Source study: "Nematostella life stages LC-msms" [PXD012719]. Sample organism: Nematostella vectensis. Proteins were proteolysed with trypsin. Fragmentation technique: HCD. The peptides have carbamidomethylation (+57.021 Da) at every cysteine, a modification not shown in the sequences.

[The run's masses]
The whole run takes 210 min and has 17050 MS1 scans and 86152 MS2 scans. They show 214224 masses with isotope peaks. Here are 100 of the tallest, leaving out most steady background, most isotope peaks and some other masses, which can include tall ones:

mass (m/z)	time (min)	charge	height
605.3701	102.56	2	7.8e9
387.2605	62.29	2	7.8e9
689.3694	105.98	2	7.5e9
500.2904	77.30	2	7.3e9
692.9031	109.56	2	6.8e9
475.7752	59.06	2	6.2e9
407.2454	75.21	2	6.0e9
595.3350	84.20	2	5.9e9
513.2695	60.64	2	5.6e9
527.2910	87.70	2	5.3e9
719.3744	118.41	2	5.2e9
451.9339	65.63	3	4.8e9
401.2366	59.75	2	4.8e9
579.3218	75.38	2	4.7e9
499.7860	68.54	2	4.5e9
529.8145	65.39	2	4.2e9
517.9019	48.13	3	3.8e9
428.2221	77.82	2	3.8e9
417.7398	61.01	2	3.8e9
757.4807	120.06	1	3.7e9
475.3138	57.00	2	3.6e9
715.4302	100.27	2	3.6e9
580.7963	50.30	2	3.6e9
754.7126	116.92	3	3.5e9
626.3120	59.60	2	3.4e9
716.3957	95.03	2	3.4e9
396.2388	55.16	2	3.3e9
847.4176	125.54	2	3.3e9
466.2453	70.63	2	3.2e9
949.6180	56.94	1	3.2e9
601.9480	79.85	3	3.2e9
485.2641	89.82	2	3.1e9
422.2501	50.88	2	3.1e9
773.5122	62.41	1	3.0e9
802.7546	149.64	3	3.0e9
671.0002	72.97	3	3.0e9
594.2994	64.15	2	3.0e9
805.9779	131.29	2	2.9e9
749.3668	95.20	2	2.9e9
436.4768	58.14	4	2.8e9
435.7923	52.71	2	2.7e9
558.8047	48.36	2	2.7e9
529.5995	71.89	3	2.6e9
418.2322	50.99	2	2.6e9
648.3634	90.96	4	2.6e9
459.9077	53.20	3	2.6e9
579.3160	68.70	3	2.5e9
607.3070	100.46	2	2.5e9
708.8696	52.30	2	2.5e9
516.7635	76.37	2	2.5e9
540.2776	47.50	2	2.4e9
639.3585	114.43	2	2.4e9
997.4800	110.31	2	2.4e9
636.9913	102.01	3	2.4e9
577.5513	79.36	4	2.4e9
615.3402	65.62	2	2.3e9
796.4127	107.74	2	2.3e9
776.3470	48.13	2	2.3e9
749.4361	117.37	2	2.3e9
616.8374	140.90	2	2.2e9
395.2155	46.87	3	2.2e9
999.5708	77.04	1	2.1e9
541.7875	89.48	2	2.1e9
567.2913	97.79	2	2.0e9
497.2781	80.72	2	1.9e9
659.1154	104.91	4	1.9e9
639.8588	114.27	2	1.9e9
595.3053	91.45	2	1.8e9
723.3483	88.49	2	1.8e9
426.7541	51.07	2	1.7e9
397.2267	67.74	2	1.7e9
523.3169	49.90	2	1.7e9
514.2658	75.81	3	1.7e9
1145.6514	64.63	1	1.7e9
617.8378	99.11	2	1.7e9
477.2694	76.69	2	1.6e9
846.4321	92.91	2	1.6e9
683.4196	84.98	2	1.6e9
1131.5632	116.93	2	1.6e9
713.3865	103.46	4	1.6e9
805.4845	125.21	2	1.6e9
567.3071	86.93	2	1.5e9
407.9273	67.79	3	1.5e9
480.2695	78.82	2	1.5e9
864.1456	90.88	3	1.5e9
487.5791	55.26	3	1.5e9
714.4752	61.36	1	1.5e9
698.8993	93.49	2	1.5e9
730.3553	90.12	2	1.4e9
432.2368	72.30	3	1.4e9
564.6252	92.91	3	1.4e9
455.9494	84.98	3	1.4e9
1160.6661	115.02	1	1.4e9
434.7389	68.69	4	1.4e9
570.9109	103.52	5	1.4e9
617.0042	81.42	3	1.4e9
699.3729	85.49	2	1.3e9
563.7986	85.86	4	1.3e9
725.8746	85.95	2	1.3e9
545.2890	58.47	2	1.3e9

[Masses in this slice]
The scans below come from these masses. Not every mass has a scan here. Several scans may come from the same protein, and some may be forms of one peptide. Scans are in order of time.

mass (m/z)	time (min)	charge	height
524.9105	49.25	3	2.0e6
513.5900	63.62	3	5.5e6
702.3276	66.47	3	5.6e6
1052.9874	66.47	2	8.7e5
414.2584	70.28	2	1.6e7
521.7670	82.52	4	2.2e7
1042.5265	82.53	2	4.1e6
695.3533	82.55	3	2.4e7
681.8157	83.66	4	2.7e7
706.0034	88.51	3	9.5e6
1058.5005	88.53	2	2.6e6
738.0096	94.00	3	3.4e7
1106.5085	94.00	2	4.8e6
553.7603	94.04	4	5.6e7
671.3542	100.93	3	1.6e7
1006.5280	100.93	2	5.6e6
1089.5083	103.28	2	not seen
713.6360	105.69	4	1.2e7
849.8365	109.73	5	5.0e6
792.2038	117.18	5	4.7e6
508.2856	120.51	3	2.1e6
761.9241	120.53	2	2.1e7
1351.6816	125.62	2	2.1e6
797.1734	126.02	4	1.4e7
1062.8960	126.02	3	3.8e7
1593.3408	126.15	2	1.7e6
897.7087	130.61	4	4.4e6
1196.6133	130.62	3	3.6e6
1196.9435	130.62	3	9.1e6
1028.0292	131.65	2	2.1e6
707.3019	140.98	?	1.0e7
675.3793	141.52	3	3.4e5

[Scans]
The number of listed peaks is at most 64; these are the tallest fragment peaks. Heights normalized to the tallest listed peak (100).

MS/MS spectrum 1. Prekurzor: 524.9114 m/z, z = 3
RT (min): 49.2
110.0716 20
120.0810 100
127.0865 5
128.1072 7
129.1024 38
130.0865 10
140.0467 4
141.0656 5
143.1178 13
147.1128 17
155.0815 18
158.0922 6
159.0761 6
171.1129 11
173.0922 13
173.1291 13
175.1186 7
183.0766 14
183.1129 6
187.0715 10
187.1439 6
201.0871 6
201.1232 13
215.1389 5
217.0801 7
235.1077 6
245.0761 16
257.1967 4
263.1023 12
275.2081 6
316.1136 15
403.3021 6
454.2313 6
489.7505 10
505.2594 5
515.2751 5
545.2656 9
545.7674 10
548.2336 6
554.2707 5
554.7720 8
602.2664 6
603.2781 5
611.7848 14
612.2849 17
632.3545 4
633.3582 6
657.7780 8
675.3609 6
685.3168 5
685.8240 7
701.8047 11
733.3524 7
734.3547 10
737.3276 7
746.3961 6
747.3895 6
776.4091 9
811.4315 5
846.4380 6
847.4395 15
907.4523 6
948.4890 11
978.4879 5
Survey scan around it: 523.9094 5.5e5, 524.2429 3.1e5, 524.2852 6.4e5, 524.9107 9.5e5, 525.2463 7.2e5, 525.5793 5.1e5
Likeliest peptide: VAAQCCHAAVGLCR
P(correct): 0.99
Could also be: none found
Source protein: peptidyl-tRNA hydrolase (NEMVEDRAFT_v1g185757, A7S519)
Peak labels:
  110.0716 H immonium
  143.1178 a2
  158.0922 y1-NH3
  171.1129 b2
  175.1186 y1
  505.2594 y4
  602.2664 y10^2
  657.7780 y11-NH3^2
  675.3609 y6
  701.8047 y12^2
  737.3276 y13^2
  746.3961 y7

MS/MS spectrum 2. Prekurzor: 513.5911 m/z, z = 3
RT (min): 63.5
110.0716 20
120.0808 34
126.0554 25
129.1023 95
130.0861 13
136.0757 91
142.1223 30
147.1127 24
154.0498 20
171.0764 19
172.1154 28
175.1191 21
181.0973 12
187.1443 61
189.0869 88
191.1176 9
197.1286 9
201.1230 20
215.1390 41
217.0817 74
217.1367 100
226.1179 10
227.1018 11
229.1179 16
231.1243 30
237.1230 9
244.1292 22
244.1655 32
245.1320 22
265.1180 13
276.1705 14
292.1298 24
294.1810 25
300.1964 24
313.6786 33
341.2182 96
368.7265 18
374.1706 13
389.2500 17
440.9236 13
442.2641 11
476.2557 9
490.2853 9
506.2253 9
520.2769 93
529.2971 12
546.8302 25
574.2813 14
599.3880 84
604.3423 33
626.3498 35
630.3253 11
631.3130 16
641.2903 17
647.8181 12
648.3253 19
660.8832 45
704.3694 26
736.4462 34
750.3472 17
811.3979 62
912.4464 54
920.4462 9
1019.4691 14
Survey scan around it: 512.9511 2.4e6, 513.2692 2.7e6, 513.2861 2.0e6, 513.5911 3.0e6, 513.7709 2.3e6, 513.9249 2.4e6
Likeliest peptide: MIFKDDYPSTPPK
P(correct): 0.99
Could also be: none found
Source protein: UBC core domain-containing protein (NEMVEDRAFT_v1g159579, A7RJU1)
Peak labels:
  120.0808 F immonium
  129.1023 y1-H2O
  130.0861 y1-NH3
  136.0757 Y immonium
  147.1127 y1
  217.1367 a2
  244.1655 y2
  245.1320 b2
  313.6786 y6^2
  341.2182 y3
  442.2641 y4
  506.2253 internal FKDD
  529.2971 y5
  574.2813 y10^2
  626.3498 y6
  647.8181 y11^2
  648.3253 y11^2 isotope
  750.3472 b6
  1019.4691 y9

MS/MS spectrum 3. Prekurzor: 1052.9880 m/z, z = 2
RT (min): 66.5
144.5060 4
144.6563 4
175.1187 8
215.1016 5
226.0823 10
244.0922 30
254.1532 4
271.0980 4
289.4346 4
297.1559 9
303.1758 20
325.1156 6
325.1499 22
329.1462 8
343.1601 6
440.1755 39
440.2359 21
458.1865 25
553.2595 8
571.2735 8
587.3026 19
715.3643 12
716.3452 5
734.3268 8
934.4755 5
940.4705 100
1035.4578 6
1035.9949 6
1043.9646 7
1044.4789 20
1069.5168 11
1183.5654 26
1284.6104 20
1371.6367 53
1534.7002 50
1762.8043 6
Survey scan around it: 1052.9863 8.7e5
Likeliest peptide: ENVDIYSTNEPQGAFHQR
P(correct): 0.99
Could also be: none found
Source protein: 26S proteasome regulatory subunit RPN3 (NEMVEDRAFT_v1g233482, A7SQQ7)
Peak labels:
  175.1187 y1
  215.1016 internal VD
  226.0823 b2-H2O
  244.0922 b2
  303.1758 y2
  325.1499 b3-H2O
  329.1462 internal NVD
  343.1601 b3
  440.1755 b4-H2O
  440.2359 y3
  458.1865 b4
  553.2595 b5-H2O
  571.2735 b5
  587.3026 y4
  715.3643 y6
  734.3268 b6
  940.4705 y8
  1044.4789 precursor-NH3^2
  1069.5168 y9
  1183.5654 y10
  1284.6104 y11
  1371.6367 y12
  1534.7002 y13
  1762.8043 y15

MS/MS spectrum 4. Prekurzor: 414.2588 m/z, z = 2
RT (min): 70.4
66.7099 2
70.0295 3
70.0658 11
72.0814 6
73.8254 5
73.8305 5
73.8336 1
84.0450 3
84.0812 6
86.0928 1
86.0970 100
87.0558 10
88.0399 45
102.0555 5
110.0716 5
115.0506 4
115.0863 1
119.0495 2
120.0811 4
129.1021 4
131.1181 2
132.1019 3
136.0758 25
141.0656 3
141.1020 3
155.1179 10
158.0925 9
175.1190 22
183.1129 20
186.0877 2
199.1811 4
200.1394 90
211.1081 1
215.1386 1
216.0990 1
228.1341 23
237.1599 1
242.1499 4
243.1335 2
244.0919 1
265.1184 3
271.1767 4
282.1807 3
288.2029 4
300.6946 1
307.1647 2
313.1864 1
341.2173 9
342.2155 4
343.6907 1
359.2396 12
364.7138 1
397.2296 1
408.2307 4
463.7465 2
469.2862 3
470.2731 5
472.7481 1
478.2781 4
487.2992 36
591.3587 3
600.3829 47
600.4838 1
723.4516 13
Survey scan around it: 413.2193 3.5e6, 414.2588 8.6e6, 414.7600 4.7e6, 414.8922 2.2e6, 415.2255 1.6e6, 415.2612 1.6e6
Likeliest peptide: NLLQAIR
P(correct): 0.98
Could also be: none found
Source protein: 26S proteasome regulatory subunit RPN3 (NEMVEDRAFT_v1g233482, A7SQQ7)
Peak labels:
  84.0450 Q-NH3 immonium
  86.0970 L/I immonium
  87.0558 a1
  158.0925 y1-NH3
  175.1190 y1
  200.1394 a2
  211.1081 b2-NH3
  228.1341 b2
  242.1499 internal LQ
  271.1767 y2-NH3
  288.2029 y2
  300.6946 y5^2
  313.1864 internal LQA
  341.2173 b3
  342.2155 y3-NH3
  359.2396 y3
  469.2862 y4-H2O
  470.2731 y4-NH3
  487.2992 y4
  600.3829 y5

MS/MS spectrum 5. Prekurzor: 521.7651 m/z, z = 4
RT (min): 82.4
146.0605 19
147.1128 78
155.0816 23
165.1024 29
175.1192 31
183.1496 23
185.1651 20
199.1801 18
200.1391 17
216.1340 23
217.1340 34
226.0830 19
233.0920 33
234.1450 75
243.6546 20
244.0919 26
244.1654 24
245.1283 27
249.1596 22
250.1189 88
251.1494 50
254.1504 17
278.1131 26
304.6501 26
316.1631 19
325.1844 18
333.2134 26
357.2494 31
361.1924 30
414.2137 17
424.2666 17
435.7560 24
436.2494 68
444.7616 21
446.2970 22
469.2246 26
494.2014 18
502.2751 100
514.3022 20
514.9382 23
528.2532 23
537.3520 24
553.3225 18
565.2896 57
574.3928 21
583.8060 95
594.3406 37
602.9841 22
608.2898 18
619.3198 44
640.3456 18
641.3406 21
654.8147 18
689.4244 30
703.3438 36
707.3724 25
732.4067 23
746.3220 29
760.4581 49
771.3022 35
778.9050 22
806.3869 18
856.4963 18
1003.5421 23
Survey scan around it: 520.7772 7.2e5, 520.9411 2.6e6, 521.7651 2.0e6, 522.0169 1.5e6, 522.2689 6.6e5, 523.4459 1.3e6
Likeliest peptide: NYLHYNLYDQADKLVSK
P(correct): 0.99
Could also be: none found
Source protein: 26S proteasome regulatory subunit RPN3 (NEMVEDRAFT_v1g233482, A7SQQ7)
Peak labels:
  147.1128 y1
  216.1340 y2-H2O
  234.1450 y2
  244.0919 internal DQ
  250.1189 a2
  251.1494 internal LH
  278.1131 b2
  333.2134 y3
  414.2137 internal YLH
  435.7560 y8-H2O^2
  436.2494 y8-NH3^2
  444.7616 y8^2
  446.2970 y4
  502.2751 y9^2
  528.2532 b4
  565.2896 y14^3
  574.3928 y5
  583.8060 y10^2
  602.9841 y15^3
  640.3456 y11^2
  689.4244 y6
  760.4581 y7
  778.9050 y13^2
  1003.5421 y9

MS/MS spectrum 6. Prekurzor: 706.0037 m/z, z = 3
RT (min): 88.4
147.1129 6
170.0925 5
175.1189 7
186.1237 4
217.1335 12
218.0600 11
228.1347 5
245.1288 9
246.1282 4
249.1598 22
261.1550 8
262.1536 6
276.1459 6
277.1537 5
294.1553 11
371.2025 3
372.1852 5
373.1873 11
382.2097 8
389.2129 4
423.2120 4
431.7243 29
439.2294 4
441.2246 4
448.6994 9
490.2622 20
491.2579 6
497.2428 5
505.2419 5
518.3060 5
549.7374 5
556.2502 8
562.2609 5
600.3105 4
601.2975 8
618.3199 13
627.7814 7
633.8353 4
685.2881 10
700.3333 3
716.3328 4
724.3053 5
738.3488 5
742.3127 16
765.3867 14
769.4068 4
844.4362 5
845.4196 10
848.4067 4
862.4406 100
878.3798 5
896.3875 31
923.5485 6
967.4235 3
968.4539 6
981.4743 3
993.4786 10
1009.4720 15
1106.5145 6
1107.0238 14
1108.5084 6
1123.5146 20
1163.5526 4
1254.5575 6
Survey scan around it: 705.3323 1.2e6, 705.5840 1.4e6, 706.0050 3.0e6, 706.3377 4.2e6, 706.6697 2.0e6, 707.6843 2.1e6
Likeliest peptide: GVHFDEGPGLNMPFQTQNK
P(correct): 0.99
Could also be: none found
Source protein: Cytochrome c oxidase subunit 7C, mitochondrial (NEMVEDRAFT_v1g232099, A7RPT2)
Peak labels:
  147.1129 y1
  217.1335 internal PF-CO
  228.1347 internal LN
  245.1288 internal PF
  261.1550 y2
  276.1459 b3-H2O
  294.1553 b3
  371.2025 y3-H2O
  372.1852 y3-NH3
  373.1873 internal PFQ
  382.2097 internal PGLN
  389.2129 y3
  423.2120 b4-H2O
  431.7243 y7^2
  441.2246 b4
  448.6994 b9^2
  490.2622 y4
  497.2428 y8^2
  505.2419 b10^2
  556.2502 b5
  562.2609 b11^2
  600.3105 y5-H2O
  601.2975 y5-NH3
  618.3199 y5
  627.7814 b12^2
  685.2881 b6
  716.3328 internal PFQTQN
  724.3053 b7-H2O
  742.3127 b7
  765.3867 y6
  844.4362 y7-H2O
  845.4196 y7-NH3
  862.4406 y7
  878.3798 b9-H2O
  896.3875 b9
  981.4743 a10
  993.4786 y8
  1009.4720 b10
  1123.5146 b11
  1254.5575 b12

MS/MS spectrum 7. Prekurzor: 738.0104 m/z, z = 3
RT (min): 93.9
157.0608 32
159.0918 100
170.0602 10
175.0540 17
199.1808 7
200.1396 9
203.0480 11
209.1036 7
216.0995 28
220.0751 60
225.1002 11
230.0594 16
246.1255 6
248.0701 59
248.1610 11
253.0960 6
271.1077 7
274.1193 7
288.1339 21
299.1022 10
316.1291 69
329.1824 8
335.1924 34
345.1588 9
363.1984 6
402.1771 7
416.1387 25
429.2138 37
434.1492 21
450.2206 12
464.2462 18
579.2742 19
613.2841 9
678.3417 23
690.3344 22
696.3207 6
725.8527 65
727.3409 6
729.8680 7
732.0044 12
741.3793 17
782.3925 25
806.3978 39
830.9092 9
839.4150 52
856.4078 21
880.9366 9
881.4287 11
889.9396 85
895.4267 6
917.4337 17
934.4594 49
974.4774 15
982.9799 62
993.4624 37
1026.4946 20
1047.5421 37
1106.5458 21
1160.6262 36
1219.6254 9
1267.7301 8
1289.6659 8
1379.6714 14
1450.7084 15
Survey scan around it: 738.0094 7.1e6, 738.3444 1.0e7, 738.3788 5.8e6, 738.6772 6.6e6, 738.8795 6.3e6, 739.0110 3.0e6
Likeliest peptide: CSWTNIACLLHDKYDSTK
P(correct): 0.99
Could also be: none found
Source protein: Peptidase A1 domain-containing protein (NEMVEDRAFT_v1g81470, A7RH56)
Peak labels:
  159.0918 y3-H2O^2
  216.0995 internal TN
  220.0751 a2
  230.0594 b2-H2O
  246.1255 internal SW-CO
  248.0701 b2
  248.1610 y2
  274.1193 internal SW
  288.1339 internal WT
  329.1824 internal TNI
  335.1924 y3
  345.1588 internal IAC
  402.1771 internal WTN
  416.1387 b3-H2O
  434.1492 b3
  450.2206 y4
  613.2841 y5
  690.3344 y11^2
  725.8527 y12^2
  732.0044 precursor-H2O^3
  741.3793 y6
  782.3925 y13^2
  830.9092 y14-NH3^2
  839.4150 y14^2
  856.4078 y7
  880.9366 y15-H2O^2
  881.4287 y15-NH3^2
  889.9396 y15^2
  982.9799 y16^2
  993.4624 y8
  1026.4946 y17^2
  1106.5458 y9
  1219.6254 y10
  1379.6714 y11
  1450.7084 y12

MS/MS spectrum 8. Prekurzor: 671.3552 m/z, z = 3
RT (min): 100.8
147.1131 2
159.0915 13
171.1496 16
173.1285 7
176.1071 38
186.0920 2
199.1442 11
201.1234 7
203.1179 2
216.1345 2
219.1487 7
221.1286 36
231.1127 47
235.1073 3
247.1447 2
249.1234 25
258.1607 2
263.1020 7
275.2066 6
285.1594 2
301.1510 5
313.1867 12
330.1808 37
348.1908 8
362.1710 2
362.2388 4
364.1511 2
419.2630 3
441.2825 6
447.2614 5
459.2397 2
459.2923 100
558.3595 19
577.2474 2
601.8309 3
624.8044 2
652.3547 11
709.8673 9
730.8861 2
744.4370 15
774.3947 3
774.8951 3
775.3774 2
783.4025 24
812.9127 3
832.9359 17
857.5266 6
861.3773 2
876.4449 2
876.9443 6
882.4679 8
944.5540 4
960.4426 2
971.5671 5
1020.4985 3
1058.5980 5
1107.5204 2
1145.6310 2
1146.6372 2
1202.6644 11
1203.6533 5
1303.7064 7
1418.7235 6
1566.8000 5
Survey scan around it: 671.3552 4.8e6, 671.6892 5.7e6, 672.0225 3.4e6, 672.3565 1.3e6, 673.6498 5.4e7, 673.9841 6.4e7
Likeliest peptide: FTVVFDTGSSNLWVPSKK
P(correct): 0.99
Could also be: none found
Source protein: Peptidase A1 domain-containing protein (NEMVEDRAFT_v1g81470, A7RH56)
Peak labels:
  147.1131 y1
  159.0915 W immonium
  171.1496 internal VV-CO
  173.1285 internal TV-CO
  199.1442 internal VV
  201.1234 internal TV
  216.1345 internal SK
  219.1487 internal VF-CO
  221.1286 a2
  231.1127 b2-H2O
  235.1073 internal FD-CO
  247.1447 internal VF
  249.1234 b2
  263.1020 internal FD
  275.2066 y2
  313.1867 internal PSK
  330.1808 b3-H2O
  348.1908 b3
  362.1710 internal VFD
  362.2388 y3
  364.1511 internal FDT
  419.2630 a4
  441.2825 y4-H2O
  447.2614 b4
  459.2923 y4
  558.3595 y5
  601.8309 y11^2
  652.3547 y12^2
  709.8673 y13^2
  744.4370 y6
  774.3947 y14-H2O^2
  774.8951 y14-NH3^2
  783.4025 y14^2
  832.9359 y15^2
  857.5266 y7
  882.4679 y16^2
  971.5671 y8
  1058.5980 y9
  1145.6310 y10
  1146.6372 y10 isotope
  1202.6644 y11
  1303.7064 y12
  1418.7235 y13

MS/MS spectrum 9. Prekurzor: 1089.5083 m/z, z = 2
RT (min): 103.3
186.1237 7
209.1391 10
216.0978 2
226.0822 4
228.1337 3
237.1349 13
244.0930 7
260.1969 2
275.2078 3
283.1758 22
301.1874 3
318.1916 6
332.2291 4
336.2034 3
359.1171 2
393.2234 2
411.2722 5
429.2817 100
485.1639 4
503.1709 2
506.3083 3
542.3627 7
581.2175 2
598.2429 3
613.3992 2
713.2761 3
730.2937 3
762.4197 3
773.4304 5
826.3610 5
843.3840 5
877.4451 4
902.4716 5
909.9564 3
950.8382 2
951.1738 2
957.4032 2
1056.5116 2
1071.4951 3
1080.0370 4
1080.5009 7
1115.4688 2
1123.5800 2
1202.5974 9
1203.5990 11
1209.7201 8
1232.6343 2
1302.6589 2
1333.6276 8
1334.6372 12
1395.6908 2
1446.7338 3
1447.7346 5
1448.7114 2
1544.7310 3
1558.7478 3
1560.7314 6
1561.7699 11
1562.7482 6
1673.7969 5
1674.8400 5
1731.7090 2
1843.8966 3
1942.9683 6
Likeliest peptide: NEDGSLNLMNWECAIPGKK at M+2
P(correct): 0.90
Could also be: NEDGSLNLMN(+0.98)WECAIPGKK at M+1 0.05
The extra dalton could be deamidation or an isotope peak.
Source protein: UBC core domain-containing protein (NEMVEDRAFT_v1g159579, A7RJU1)
Peak labels, taking the likeliest candidate:
  186.1237 internal GK
  216.0978 a2
  226.0822 b2-H2O
  228.1337 internal LN
  244.0930 b2
  275.2078 y2
  283.1758 internal PGK
  332.2291 y3
  359.1171 b3
  411.2722 y4-H2O
  429.2817 y4
  485.1639 b5-H2O
  503.1709 b5
  542.3627 y5
  598.2429 b6-H2O
  613.3992 y6
  713.2761 b7-NH3
  730.2937 b7
  773.4304 y7
  826.3610 b8-NH3
  843.3840 b8
  902.4716 y8
  957.4032 b9-NH3
  1202.5974 y10
  1203.5990 y10 isotope
  1333.6276 y11
  1334.6372 y11 isotope
  1446.7338 y12
  1447.7346 y12 isotope

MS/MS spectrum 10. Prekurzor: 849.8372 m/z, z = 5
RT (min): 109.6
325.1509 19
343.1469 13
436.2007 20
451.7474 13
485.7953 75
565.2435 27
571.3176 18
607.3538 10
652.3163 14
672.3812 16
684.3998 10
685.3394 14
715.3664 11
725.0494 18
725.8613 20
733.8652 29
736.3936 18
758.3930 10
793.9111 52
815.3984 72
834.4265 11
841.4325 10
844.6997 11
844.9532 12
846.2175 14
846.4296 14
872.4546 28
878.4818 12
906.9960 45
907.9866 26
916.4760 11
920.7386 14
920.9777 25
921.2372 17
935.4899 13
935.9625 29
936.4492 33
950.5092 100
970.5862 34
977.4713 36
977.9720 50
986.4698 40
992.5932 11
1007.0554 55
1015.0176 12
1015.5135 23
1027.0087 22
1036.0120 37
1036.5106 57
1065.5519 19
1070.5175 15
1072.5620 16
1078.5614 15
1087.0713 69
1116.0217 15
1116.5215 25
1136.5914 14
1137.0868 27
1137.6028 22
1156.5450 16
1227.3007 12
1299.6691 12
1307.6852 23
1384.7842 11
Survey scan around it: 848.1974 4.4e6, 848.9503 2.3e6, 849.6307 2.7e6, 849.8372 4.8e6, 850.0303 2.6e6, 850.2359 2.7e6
Likeliest peptide: CKFEPPIFHPNVYPSGTVCLSLLDEEKDWRPAVTIK at M+2
P(correct): 0.90
Could also be: none found
Source protein: UBC core domain-containing protein (NEMVEDRAFT_v1g159579, A7RJU1)
Peak labels:
  436.2007 b3
  485.7953 y8^2
  565.2435 b4
  607.3538 y10^2
  725.0494 y18^3
  733.8652 b12^2
  736.3936 y12^2
  793.9111 y13^2
  815.3984 b13^2
  906.9960 y15^2
  935.9625 b16^2
  950.5092 y16^2
  970.5862 y8
  977.4713 b17-H2O^2
  977.9720 b17-NH3^2
  986.4698 b17^2
  1007.0554 y17^2
  1027.0087 b18-H2O^2
  1036.0120 b18^2
  1036.5106 b18^2 isotope
  1078.5614 y18-NH3^2
  1087.0713 y18^2
  1116.0217 b19^2
  1116.5215 b19^2 isotope
  1136.5914 y19^2
  1137.0868 y19^2 isotope
  1156.5450 b9
  1307.6852 y23^2

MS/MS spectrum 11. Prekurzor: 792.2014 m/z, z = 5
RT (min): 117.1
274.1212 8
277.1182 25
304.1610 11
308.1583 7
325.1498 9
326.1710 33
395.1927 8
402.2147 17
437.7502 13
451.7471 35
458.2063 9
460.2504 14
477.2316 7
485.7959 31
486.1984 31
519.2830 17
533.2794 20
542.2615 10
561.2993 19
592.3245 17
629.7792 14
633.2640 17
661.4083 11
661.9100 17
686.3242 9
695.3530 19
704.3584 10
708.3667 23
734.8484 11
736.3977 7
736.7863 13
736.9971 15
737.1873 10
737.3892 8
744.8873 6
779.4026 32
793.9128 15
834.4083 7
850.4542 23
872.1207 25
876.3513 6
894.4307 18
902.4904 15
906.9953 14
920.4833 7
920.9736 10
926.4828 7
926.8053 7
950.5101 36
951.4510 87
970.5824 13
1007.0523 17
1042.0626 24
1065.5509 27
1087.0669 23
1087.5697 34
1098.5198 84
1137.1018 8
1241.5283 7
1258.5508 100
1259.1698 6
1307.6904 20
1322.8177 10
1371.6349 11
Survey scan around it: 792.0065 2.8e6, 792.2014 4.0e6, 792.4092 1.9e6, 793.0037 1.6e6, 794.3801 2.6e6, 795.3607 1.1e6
Likeliest peptide: FEPPIFHPN(+0.98)VYPSGTVCLSLLDEEKDWRPAVTIK at M+1
P(correct): 0.75
Could also be: FEPPIFHPNVYPSGTVCLSLLDEEKDWRPAVTIK at M+2 0.15
The extra dalton could be deamidation or an isotope peak.
Source protein: UBC core domain-containing protein (NEMVEDRAFT_v1g159579, A7RJU1)
Peak labels, taking the likeliest candidate:
  277.1182 b2
  485.7959 y8^2
  592.3245 internal PPIFH
  736.3977 y12^2
  736.7863 y32^5
  793.9128 y13^2
  850.4542 y14^2
  872.1207 y23^3
  906.9953 y15^2
  926.4828 y24^3
  950.5101 y16^2
  970.5824 y8
  1007.0523 y17^2
  1087.0669 y18^2
  1087.5697 y18^2 isotope
  1307.6904 y23^2

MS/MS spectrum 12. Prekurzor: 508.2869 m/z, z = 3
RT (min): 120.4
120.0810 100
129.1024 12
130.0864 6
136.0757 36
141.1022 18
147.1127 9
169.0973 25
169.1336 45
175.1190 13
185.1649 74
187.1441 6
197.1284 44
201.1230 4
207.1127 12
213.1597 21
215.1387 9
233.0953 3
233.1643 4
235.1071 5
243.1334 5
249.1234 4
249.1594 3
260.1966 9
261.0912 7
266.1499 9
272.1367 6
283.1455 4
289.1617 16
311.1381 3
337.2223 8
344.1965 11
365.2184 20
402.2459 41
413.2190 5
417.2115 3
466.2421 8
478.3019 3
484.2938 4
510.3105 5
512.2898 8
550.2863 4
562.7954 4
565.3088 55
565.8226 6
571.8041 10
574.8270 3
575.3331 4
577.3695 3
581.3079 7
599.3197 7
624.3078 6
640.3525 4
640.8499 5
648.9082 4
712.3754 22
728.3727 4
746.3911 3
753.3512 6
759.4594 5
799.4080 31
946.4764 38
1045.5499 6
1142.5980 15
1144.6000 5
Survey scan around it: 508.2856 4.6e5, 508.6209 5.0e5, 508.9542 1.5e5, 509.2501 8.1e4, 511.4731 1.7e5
Likeliest peptide: LVPAPVFSFYLNR
P(correct): 0.99
Could also be: none found
Source protein: Peptidase A1 domain-containing protein (NEMVEDRAFT_v1g81470, A7RH56)
Peak labels:
  120.0810 F immonium
  136.0757 Y immonium
  141.1022 internal PA-CO
  169.0973 internal PA
  169.1336 internal VP-CO
  175.1190 y1
  185.1649 a2
  197.1284 internal VP
  207.1127 internal FS-CO
  213.1597 b2
  235.1071 internal FS
  266.1499 internal PAP
  272.1367 y2-NH3
  283.1455 internal FY-CO
  289.1617 y2
  311.1381 internal FY
  344.1965 internal PVF
  365.2184 internal VPAP
  402.2459 y3
  478.3019 b5
  512.2898 internal PAPVF
  562.7954 y9-H2O^2
  565.3088 y4
  571.8041 y9^2
  577.3695 b6
  599.3197 internal PAPVFS
  712.3754 y5
  799.4080 y6
  946.4764 y7
  1045.5499 y8
  1142.5980 y9

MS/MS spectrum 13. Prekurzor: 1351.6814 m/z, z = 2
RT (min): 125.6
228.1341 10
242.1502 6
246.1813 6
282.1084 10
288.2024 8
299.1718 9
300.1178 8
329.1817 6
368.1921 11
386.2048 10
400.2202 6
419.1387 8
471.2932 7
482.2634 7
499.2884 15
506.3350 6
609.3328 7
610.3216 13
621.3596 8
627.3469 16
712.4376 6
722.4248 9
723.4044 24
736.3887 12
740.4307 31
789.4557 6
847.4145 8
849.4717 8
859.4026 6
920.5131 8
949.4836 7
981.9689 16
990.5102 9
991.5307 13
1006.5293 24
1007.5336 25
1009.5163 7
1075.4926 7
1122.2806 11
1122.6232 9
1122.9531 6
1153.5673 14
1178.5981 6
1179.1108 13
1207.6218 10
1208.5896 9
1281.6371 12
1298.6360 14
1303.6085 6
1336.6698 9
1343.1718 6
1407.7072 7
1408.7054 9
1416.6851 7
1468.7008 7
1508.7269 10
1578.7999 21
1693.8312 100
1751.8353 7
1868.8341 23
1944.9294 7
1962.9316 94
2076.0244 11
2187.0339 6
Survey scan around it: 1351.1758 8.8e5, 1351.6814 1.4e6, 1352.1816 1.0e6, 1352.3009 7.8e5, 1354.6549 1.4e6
Likeliest peptide: NLTGIQLPNGGETAESEAAIDDFIVK
P(correct): 0.99
Could also be: none found
Source protein: HMG box domain-containing protein (NEMVEDRAFT_v1g105457, A7S5L8)
Peak labels:
  228.1341 b2
  242.1502 internal IQ
  246.1813 y2
  299.1718 internal GIQ
  329.1817 b3
  368.1921 b4-H2O
  386.2048 b4
  400.2202 internal TGIQ
  471.2932 a5
  482.2634 b5-NH3
  499.2884 b5
  506.3350 y4
  609.3328 b6-H2O
  610.3216 b6-NH3
  621.3596 y5
  627.3469 b6
  712.4376 a7
  722.4248 b7-H2O
  723.4044 b7-NH3
  736.3887 y6
  740.4307 b7
  849.4717 y7
  920.5131 y8
  981.9689 y19^2
  1178.5981 y23-H2O^2
  1207.6218 y11
  1336.6698 y12
  1343.1718 precursor-NH3^2
  1407.7072 y13
  1408.7054 y13 isotope
  1751.8353 y17
  1944.9294 y19-H2O
  1962.9316 y19
  2076.0244 y20
  2187.0339 y21-NH3

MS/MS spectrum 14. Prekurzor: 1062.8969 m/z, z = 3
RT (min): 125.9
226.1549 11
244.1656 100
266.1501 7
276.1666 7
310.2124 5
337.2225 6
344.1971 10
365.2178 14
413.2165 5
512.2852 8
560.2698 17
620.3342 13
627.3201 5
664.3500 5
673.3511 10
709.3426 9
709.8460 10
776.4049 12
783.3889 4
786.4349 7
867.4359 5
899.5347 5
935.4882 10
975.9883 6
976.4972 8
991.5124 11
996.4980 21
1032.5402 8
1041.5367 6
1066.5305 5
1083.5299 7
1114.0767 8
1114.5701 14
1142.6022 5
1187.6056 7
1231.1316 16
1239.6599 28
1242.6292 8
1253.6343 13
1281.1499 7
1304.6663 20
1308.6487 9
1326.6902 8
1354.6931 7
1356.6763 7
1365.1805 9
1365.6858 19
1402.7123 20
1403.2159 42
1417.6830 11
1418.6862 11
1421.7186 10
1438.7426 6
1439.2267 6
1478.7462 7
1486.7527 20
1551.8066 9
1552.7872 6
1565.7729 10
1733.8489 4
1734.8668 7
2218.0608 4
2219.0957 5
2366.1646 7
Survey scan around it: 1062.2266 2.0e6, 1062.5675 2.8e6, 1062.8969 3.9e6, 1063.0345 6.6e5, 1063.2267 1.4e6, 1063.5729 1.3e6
Likeliest peptide: LVPAPVFSFYLNREPGASPGGELLLGGSDPK at M+2
P(correct): 0.99
Could also be: none found
Source protein: Peptidase A1 domain-containing protein (NEMVEDRAFT_v1g81470, A7RH56)
Peak labels:
  226.1549 y2-H2O
  244.1656 y2
  266.1501 internal PAP
  310.2124 b3
  344.1971 internal PVF
  365.2178 internal VPAP
  512.2852 internal PAPVF
  560.2698 y6
  620.3342 y13^2
  673.3511 y7
  776.4049 y17^2
  786.4349 y8
  899.5347 y9
  975.9883 y20^2
  976.4972 y20^2 isotope
  991.5124 y29^3
  1032.5402 y21^2
  1041.5367 b20-H2O^2
  1114.0767 y22^2
  1114.5701 y22^2 isotope
  1142.6022 y12
  1187.6056 y23^2
  1231.1316 y24^2
  1239.6599 y13
  1304.6663 y25^2
  1326.6902 y14
  1402.7123 y27^2
  1403.2159 y27^2 isotope
  1486.7527 y29^2
  1551.8066 y17

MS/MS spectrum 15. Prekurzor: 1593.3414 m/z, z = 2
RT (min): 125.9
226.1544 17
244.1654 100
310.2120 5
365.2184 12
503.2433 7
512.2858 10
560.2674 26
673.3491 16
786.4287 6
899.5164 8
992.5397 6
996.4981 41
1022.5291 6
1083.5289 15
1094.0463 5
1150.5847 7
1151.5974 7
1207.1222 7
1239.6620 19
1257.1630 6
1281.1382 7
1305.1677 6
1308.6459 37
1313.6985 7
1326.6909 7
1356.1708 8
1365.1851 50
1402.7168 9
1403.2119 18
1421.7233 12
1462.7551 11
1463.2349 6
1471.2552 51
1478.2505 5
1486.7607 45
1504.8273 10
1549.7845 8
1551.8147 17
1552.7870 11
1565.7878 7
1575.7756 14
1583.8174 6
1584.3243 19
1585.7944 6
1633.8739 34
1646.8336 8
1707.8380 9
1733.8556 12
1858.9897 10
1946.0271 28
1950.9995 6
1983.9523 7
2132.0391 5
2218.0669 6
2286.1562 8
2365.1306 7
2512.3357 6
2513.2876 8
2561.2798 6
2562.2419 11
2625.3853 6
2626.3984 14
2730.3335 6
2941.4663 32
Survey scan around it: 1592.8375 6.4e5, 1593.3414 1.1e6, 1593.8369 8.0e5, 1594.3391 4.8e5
Likeliest peptide: LVPAPVFSFYLNREPGASPGGELLLGGSDPK at M+1
P(correct): 0.90
Could also be: none found
Source protein: Peptidase A1 domain-containing protein (NEMVEDRAFT_v1g81470, A7RH56)
Peak labels:
  226.1544 y2-H2O
  244.1654 y2
  310.2120 b3
  365.2184 internal VPAP
  503.2433 y5
  512.2858 internal PAPVF
  560.2674 y6
  673.3491 y7
  786.4287 y8
  899.5164 y9
  1239.6620 y13
  1326.6909 y14
  1402.7168 y27^2
  1403.2119 y27^2 isotope
  1462.7551 b29-NH3^2
  1471.2552 b29^2
  1478.2505 y29-NH3^2
  1486.7607 y29^2
  1504.8273 b13
  1551.8147 y17
  1583.8174 precursor-H2O^2
  1584.3243 precursor-NH3^2
  1633.8739 b14
  1858.9897 b17
  1946.0271 b18
  1950.9995 y20
  2286.1562 b22
  2512.3357 b24
  2625.3853 b25
  2626.3984 b25 isotope
  2941.4663 b29

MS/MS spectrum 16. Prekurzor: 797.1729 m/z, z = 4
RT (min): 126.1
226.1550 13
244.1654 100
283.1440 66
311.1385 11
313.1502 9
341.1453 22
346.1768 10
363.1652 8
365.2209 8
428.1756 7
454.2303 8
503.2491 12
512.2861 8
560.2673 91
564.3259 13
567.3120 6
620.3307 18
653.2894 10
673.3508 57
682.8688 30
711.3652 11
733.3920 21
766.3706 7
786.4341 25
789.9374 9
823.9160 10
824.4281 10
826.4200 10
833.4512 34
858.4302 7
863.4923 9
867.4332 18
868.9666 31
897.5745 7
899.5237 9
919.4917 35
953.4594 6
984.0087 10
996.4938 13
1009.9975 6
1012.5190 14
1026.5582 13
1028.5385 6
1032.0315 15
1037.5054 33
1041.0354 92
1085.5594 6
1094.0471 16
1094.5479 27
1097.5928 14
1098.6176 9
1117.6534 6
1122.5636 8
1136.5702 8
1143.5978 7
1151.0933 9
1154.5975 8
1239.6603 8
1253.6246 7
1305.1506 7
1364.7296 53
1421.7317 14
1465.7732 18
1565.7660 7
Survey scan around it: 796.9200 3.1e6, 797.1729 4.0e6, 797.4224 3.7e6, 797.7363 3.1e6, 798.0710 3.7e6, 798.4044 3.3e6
Likeliest peptide: LVPAPVFSFYLNREPGASPGGELLLGGSDPK at M+1
P(correct): 0.55
Could also be: none found
Source protein: Peptidase A1 domain-containing protein (NEMVEDRAFT_v1g81470, A7RH56), if the peptide is right
Peak labels:
  226.1550 y2-H2O
  244.1654 y2
  313.1502 internal PGAS
  341.1453 internal PGGE
  365.2209 internal VPAP
  454.2303 internal PGGEL
  503.2491 y5
  512.2861 internal PAPVF
  560.2673 y6
  567.3120 internal PGGELL
  620.3307 y13^2
  673.3508 y7
  786.4341 y8
  899.5237 y9
  1239.6603 y13

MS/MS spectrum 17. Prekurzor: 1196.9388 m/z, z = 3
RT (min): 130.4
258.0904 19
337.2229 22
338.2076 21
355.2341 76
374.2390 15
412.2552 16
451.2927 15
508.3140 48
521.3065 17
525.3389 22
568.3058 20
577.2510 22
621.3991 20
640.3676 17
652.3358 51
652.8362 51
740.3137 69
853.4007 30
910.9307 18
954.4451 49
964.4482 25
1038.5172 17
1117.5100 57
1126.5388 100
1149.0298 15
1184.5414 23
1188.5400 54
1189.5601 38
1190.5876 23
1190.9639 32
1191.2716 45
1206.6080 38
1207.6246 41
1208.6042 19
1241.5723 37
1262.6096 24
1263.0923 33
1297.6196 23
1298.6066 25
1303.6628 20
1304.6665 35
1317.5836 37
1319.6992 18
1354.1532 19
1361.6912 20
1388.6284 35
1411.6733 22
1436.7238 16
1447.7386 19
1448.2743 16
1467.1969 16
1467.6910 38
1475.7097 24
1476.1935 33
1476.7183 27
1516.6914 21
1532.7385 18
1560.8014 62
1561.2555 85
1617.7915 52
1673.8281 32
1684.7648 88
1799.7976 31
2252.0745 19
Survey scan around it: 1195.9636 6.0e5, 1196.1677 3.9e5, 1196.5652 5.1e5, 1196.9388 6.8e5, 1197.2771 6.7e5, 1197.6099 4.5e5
Likeliest peptide: QILLGIQ(+0.98)DLLNDPNIKDPAQAEAYTIYCQNR
P(correct): 0.85
Could also be: none found
Source protein: UBC core domain-containing protein (NEMVEDRAFT_v1g159579, A7RJU1)
Peak labels:
  337.2229 b3-H2O
  338.2076 b3-NH3
  355.2341 b3
  451.2927 b4-NH3
  508.3140 b5-NH3
  525.3389 b5
  568.3058 internal PNIKD
  577.2510 y4
  621.3991 b6-NH3
  740.3137 y5
  853.4007 y6
  954.4451 y7
  964.4482 y16^2
  1117.5100 y8
  1126.5388 y19^2
  1188.5400 y9
  1191.2716 precursor-NH3^3
  1297.6196 y22^2
  1317.5836 y10
  1354.1532 y23^2
  1388.6284 y11
  1411.6733 y24^2
  1467.1969 y25-H2O^2
  1467.6910 y25-NH3^2
  1476.1935 y25^2
  1516.6914 y12
  1532.7385 y26^2
  1561.2555 y27^2
  1617.7915 y28^2
  1684.7648 y14
  1799.7976 y15
  2252.0745 y19

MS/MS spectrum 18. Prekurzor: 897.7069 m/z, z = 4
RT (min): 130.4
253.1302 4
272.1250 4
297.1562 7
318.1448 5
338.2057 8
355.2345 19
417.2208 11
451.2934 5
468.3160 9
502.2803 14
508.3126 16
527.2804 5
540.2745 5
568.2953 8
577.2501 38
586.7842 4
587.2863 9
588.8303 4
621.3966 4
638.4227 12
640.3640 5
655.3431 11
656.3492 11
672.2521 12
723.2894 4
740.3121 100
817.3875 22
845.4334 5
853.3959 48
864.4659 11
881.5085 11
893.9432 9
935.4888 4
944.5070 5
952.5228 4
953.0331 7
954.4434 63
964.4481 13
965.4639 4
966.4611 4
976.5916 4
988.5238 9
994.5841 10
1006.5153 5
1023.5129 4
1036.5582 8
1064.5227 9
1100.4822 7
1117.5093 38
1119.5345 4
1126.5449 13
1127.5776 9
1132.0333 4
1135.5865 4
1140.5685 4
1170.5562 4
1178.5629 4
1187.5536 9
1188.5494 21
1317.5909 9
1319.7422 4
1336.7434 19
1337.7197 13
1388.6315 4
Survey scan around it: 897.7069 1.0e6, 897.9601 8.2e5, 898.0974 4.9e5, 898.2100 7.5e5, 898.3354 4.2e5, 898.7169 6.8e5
Against scan 17, the neutral mass is about 1.00 Da lighter. The peaks in common include scan 17's y6, y7, y8, y9, y10, y11, y16^2 and y19^2.
Likeliest peptide: QILLGIQDLLNDPNIKDPAQAEAYTIYCQNR
P(correct): 0.99
Could also be: none found
Source protein: UBC core domain-containing protein (NEMVEDRAFT_v1g159579, A7RJU1)
Peak labels:
  272.1250 internal AEA
  297.1562 internal PAQ
  338.2057 b3-NH3
  355.2345 b3
  417.2208 y3
  451.2934 b4-NH3
  468.3160 b4
  508.3126 b5-NH3
  577.2501 y4
  621.3966 b6-NH3
  638.4227 b6
  723.2894 y5-NH3
  740.3121 y5
  853.3959 y6
  881.5085 b8
  952.5228 b17^2
  954.4434 y7
  964.4481 y16^2
  976.5916 b9-H2O
  994.5841 b9
  1036.5582 b19^2
  1100.4822 y8-NH3
  1117.5093 y8
  1126.5449 y19^2
  1188.5494 y9
  1317.5909 y10
  1336.7434 b12
  1388.6315 y11

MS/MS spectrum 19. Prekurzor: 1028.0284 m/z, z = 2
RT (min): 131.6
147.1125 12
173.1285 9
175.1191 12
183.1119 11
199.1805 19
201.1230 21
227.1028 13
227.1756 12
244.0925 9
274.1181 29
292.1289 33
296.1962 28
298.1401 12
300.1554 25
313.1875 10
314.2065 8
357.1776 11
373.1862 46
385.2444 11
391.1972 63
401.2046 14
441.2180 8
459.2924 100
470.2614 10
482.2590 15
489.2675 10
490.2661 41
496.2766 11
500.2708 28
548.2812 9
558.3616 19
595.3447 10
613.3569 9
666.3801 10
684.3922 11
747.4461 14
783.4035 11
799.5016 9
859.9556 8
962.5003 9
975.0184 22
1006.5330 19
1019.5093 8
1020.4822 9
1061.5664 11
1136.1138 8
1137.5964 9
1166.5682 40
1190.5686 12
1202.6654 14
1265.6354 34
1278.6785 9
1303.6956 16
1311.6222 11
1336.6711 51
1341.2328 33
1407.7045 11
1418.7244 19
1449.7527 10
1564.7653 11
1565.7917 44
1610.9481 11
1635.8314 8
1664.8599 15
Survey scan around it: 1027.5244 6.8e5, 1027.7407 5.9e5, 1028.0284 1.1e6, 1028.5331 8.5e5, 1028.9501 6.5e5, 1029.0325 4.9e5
Against scan 8, the neutral mass is about 43.00 Da heavier. Shared peaks include scan 8's y1, y4, y5, y12, y13 and y14^2. Shifted by that mass: that scan's b2 to 292.1289, b3 to 391.1972, b4 to 490.2661.
Likeliest peptide: (+43.01)-FTVVFDTGSSNLWVPSKK
P(correct): 0.85
Could also be: none found
Source protein: Peptidase A1 domain-containing protein (NEMVEDRAFT_v1g81470, A7RH56)
Peak labels:
  147.1125 y1
  173.1285 internal TV-CO
  183.1119 internal TV-H2O
  201.1230 internal TV
  274.1181 b2-H2O
  292.1289 b2
  313.1875 internal PSK
  373.1862 b3-H2O
  391.1972 b3
  459.2924 y4
  490.2661 b4
  558.3616 y5
  783.4035 y14^2
  1019.5093 precursor-NH3^2
  1303.6956 y12
  1311.6222 b12
  1418.7244 y13
  1565.7917 y14
  1664.8599 y15

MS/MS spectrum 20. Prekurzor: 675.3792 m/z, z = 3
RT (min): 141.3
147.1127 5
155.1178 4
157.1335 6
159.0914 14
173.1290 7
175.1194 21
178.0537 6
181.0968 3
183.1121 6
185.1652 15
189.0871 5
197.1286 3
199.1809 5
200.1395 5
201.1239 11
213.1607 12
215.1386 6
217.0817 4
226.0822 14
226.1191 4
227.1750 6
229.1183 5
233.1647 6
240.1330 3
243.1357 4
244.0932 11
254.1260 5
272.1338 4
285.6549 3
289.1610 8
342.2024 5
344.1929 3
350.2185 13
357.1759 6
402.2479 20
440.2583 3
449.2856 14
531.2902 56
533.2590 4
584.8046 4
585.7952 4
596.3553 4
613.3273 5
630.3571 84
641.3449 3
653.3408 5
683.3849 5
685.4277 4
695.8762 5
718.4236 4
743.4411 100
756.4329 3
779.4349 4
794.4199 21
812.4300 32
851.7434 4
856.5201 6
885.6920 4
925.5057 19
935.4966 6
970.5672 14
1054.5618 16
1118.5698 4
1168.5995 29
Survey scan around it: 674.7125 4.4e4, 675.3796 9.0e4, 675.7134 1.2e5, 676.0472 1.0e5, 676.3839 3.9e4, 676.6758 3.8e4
Likeliest peptide: IVHVFSEIENILVELNR
P(correct): 0.99
Could also be: none found
Source protein: D-isomer specific 2-hydroxyacid dehydrogenase NAD-binding domain-containing protein (NEMVEDRAFT_v1g205338, A7S1G9)
Peak labels:
  175.1194 y1
  185.1652 a2
  189.0871 internal SE-CO
  199.1809 internal IL-CO
  201.1239 internal VE-CO
  213.1607 b2
  215.1386 internal EI-CO
  217.0817 internal SE
  226.0822 internal EN-H2O
  227.1750 internal IL
  229.1183 internal VE
  243.1357 internal EI
  244.0932 internal EN
  272.1338 y2-NH3
  289.1610 y2
  342.2024 b6^2
  350.2185 b3
  357.1759 internal IEN
  402.2479 y3
  449.2856 b4
  531.2902 y4
  584.8046 b10^2
  596.3553 b5
  613.3273 y5-NH3
  630.3571 y5
  641.3449 b11^2
  683.3849 b6
  743.4411 y6
  794.4199 b7-H2O
  812.4300 b7
  856.5201 y7
  925.5057 b8
  970.5672 y8
  1054.5618 b9
  1168.5995 b10

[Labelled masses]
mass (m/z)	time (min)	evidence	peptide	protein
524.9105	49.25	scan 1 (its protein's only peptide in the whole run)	VAAQCCHAAVGLCR	peptidyl-tRNA hydrolase (A7S519) (rests on one peptide)
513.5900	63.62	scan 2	MIFKDDYPSTPPK	UBC core domain-containing protein (A7RJU1)
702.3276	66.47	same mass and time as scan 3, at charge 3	ENVDIYSTNEPQGAFHQR	26S proteasome regulatory subunit RPN3 (A7SQQ7)
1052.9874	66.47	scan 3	ENVDIYSTNEPQGAFHQR	26S proteasome regulatory subunit RPN3 (A7SQQ7)
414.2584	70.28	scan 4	NLLQAIR	26S proteasome regulatory subunit RPN3 (A7SQQ7)
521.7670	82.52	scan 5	NYLHYNLYDQADKLVSK	26S proteasome regulatory subunit RPN3 (A7SQQ7)
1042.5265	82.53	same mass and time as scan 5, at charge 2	NYLHYNLYDQADKLVSK	26S proteasome regulatory subunit RPN3 (A7SQQ7)
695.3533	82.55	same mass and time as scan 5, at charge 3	NYLHYNLYDQADKLVSK	26S proteasome regulatory subunit RPN3 (A7SQQ7)
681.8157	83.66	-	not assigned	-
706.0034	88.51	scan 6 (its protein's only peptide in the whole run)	GVHFDEGPGLNMPFQTQNK	Cytochrome c oxidase subunit 7C, mitochondrial (A7RPT2) (rests on one peptide)
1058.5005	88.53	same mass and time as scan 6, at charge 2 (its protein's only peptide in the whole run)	GVHFDEGPGLNMPFQTQNK	Cytochrome c oxidase subunit 7C, mitochondrial (A7RPT2) (rests on one peptide)
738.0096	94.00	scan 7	CSWTNIACLLHDKYDSTK	Peptidase A1 domain-containing protein (A7RH56)
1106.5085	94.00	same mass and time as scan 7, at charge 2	CSWTNIACLLHDKYDSTK	Peptidase A1 domain-containing protein (A7RH56)
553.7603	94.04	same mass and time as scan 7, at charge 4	CSWTNIACLLHDKYDSTK	Peptidase A1 domain-containing protein (A7RH56)
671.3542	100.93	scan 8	FTVVFDTGSSNLWVPSKK	Peptidase A1 domain-containing protein (A7RH56)
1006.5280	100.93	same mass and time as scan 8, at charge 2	FTVVFDTGSSNLWVPSKK	Peptidase A1 domain-containing protein (A7RH56)
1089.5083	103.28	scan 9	NEDGSLNLMNWECAIPGKK at M+2	UBC core domain-containing protein (A7RJU1)
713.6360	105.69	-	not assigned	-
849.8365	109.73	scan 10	CKFEPPIFHPNVYPSGTVCLSLLDEEKDWRPAVTIK at M+2	UBC core domain-containing protein (A7RJU1)
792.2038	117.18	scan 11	FEPPIFHPN(+0.98)VYPSGTVCLSLLDEEKDWRPAVTIK at M+1 (uncertain)	UBC core domain-containing protein (A7RJU1)
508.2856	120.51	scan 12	LVPAPVFSFYLNR	Peptidase A1 domain-containing protein (A7RH56)
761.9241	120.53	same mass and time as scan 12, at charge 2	LVPAPVFSFYLNR	Peptidase A1 domain-containing protein (A7RH56)
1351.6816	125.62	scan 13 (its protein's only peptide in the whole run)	NLTGIQLPNGGETAESEAAIDDFIVK	HMG box domain-containing protein (A7S5L8) (rests on one peptide)
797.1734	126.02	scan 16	LVPAPVFSFYLNREPGASPGGELLLGGSDPK at M+1 (uncertain)	Peptidase A1 domain-containing protein (A7RH56), if the peptide is right
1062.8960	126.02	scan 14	LVPAPVFSFYLNREPGASPGGELLLGGSDPK at M+2	Peptidase A1 domain-containing protein (A7RH56)
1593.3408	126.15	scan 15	LVPAPVFSFYLNREPGASPGGELLLGGSDPK at M+1	Peptidase A1 domain-containing protein (A7RH56)
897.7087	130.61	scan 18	QILLGIQDLLNDPNIKDPAQAEAYTIYCQNR	UBC core domain-containing protein (A7RJU1)
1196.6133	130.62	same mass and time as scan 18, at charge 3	QILLGIQDLLNDPNIKDPAQAEAYTIYCQNR	UBC core domain-containing protein (A7RJU1)
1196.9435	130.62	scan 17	QILLGIQ(+0.98)DLLNDPNIKDPAQAEAYTIYCQNR	UBC core domain-containing protein (A7RJU1)
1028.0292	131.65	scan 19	(+43.01)-FTVVFDTGSSNLWVPSKK	Peptidase A1 domain-containing protein (A7RH56)
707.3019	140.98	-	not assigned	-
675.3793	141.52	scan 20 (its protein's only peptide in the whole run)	IVHVFSEIENILVELNR	D-isomer specific 2-hydroxyacid dehydrogenase NAD-binding domain-containing protein (A7S1G9) (rests on one peptide)

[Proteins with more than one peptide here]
- Scans 2, 9, 10, 11, 17 and 18: 5 peptides of UBC core domain-containing protein (NEMVEDRAFT_v1g159579, A7RJU1). These scans cover residues 31-49 and 62-141 of its 158 residues.
- Scans 3, 4 and 5: 3 peptides of 26S proteasome regulatory subunit RPN3 (NEMVEDRAFT_v1g233482, A7SQQ7). These scans cover residues 219-235, 270-276 and 424-441 of its 495 residues.
- Scans 7, 8, 12, 14, 15 and 19: 4 peptides of Peptidase A1 domain-containing protein (NEMVEDRAFT_v1g81470, A7RH56). These scans cover residues 64-99 and 184-214 of its 370 residues. Scan 16 may belong here too.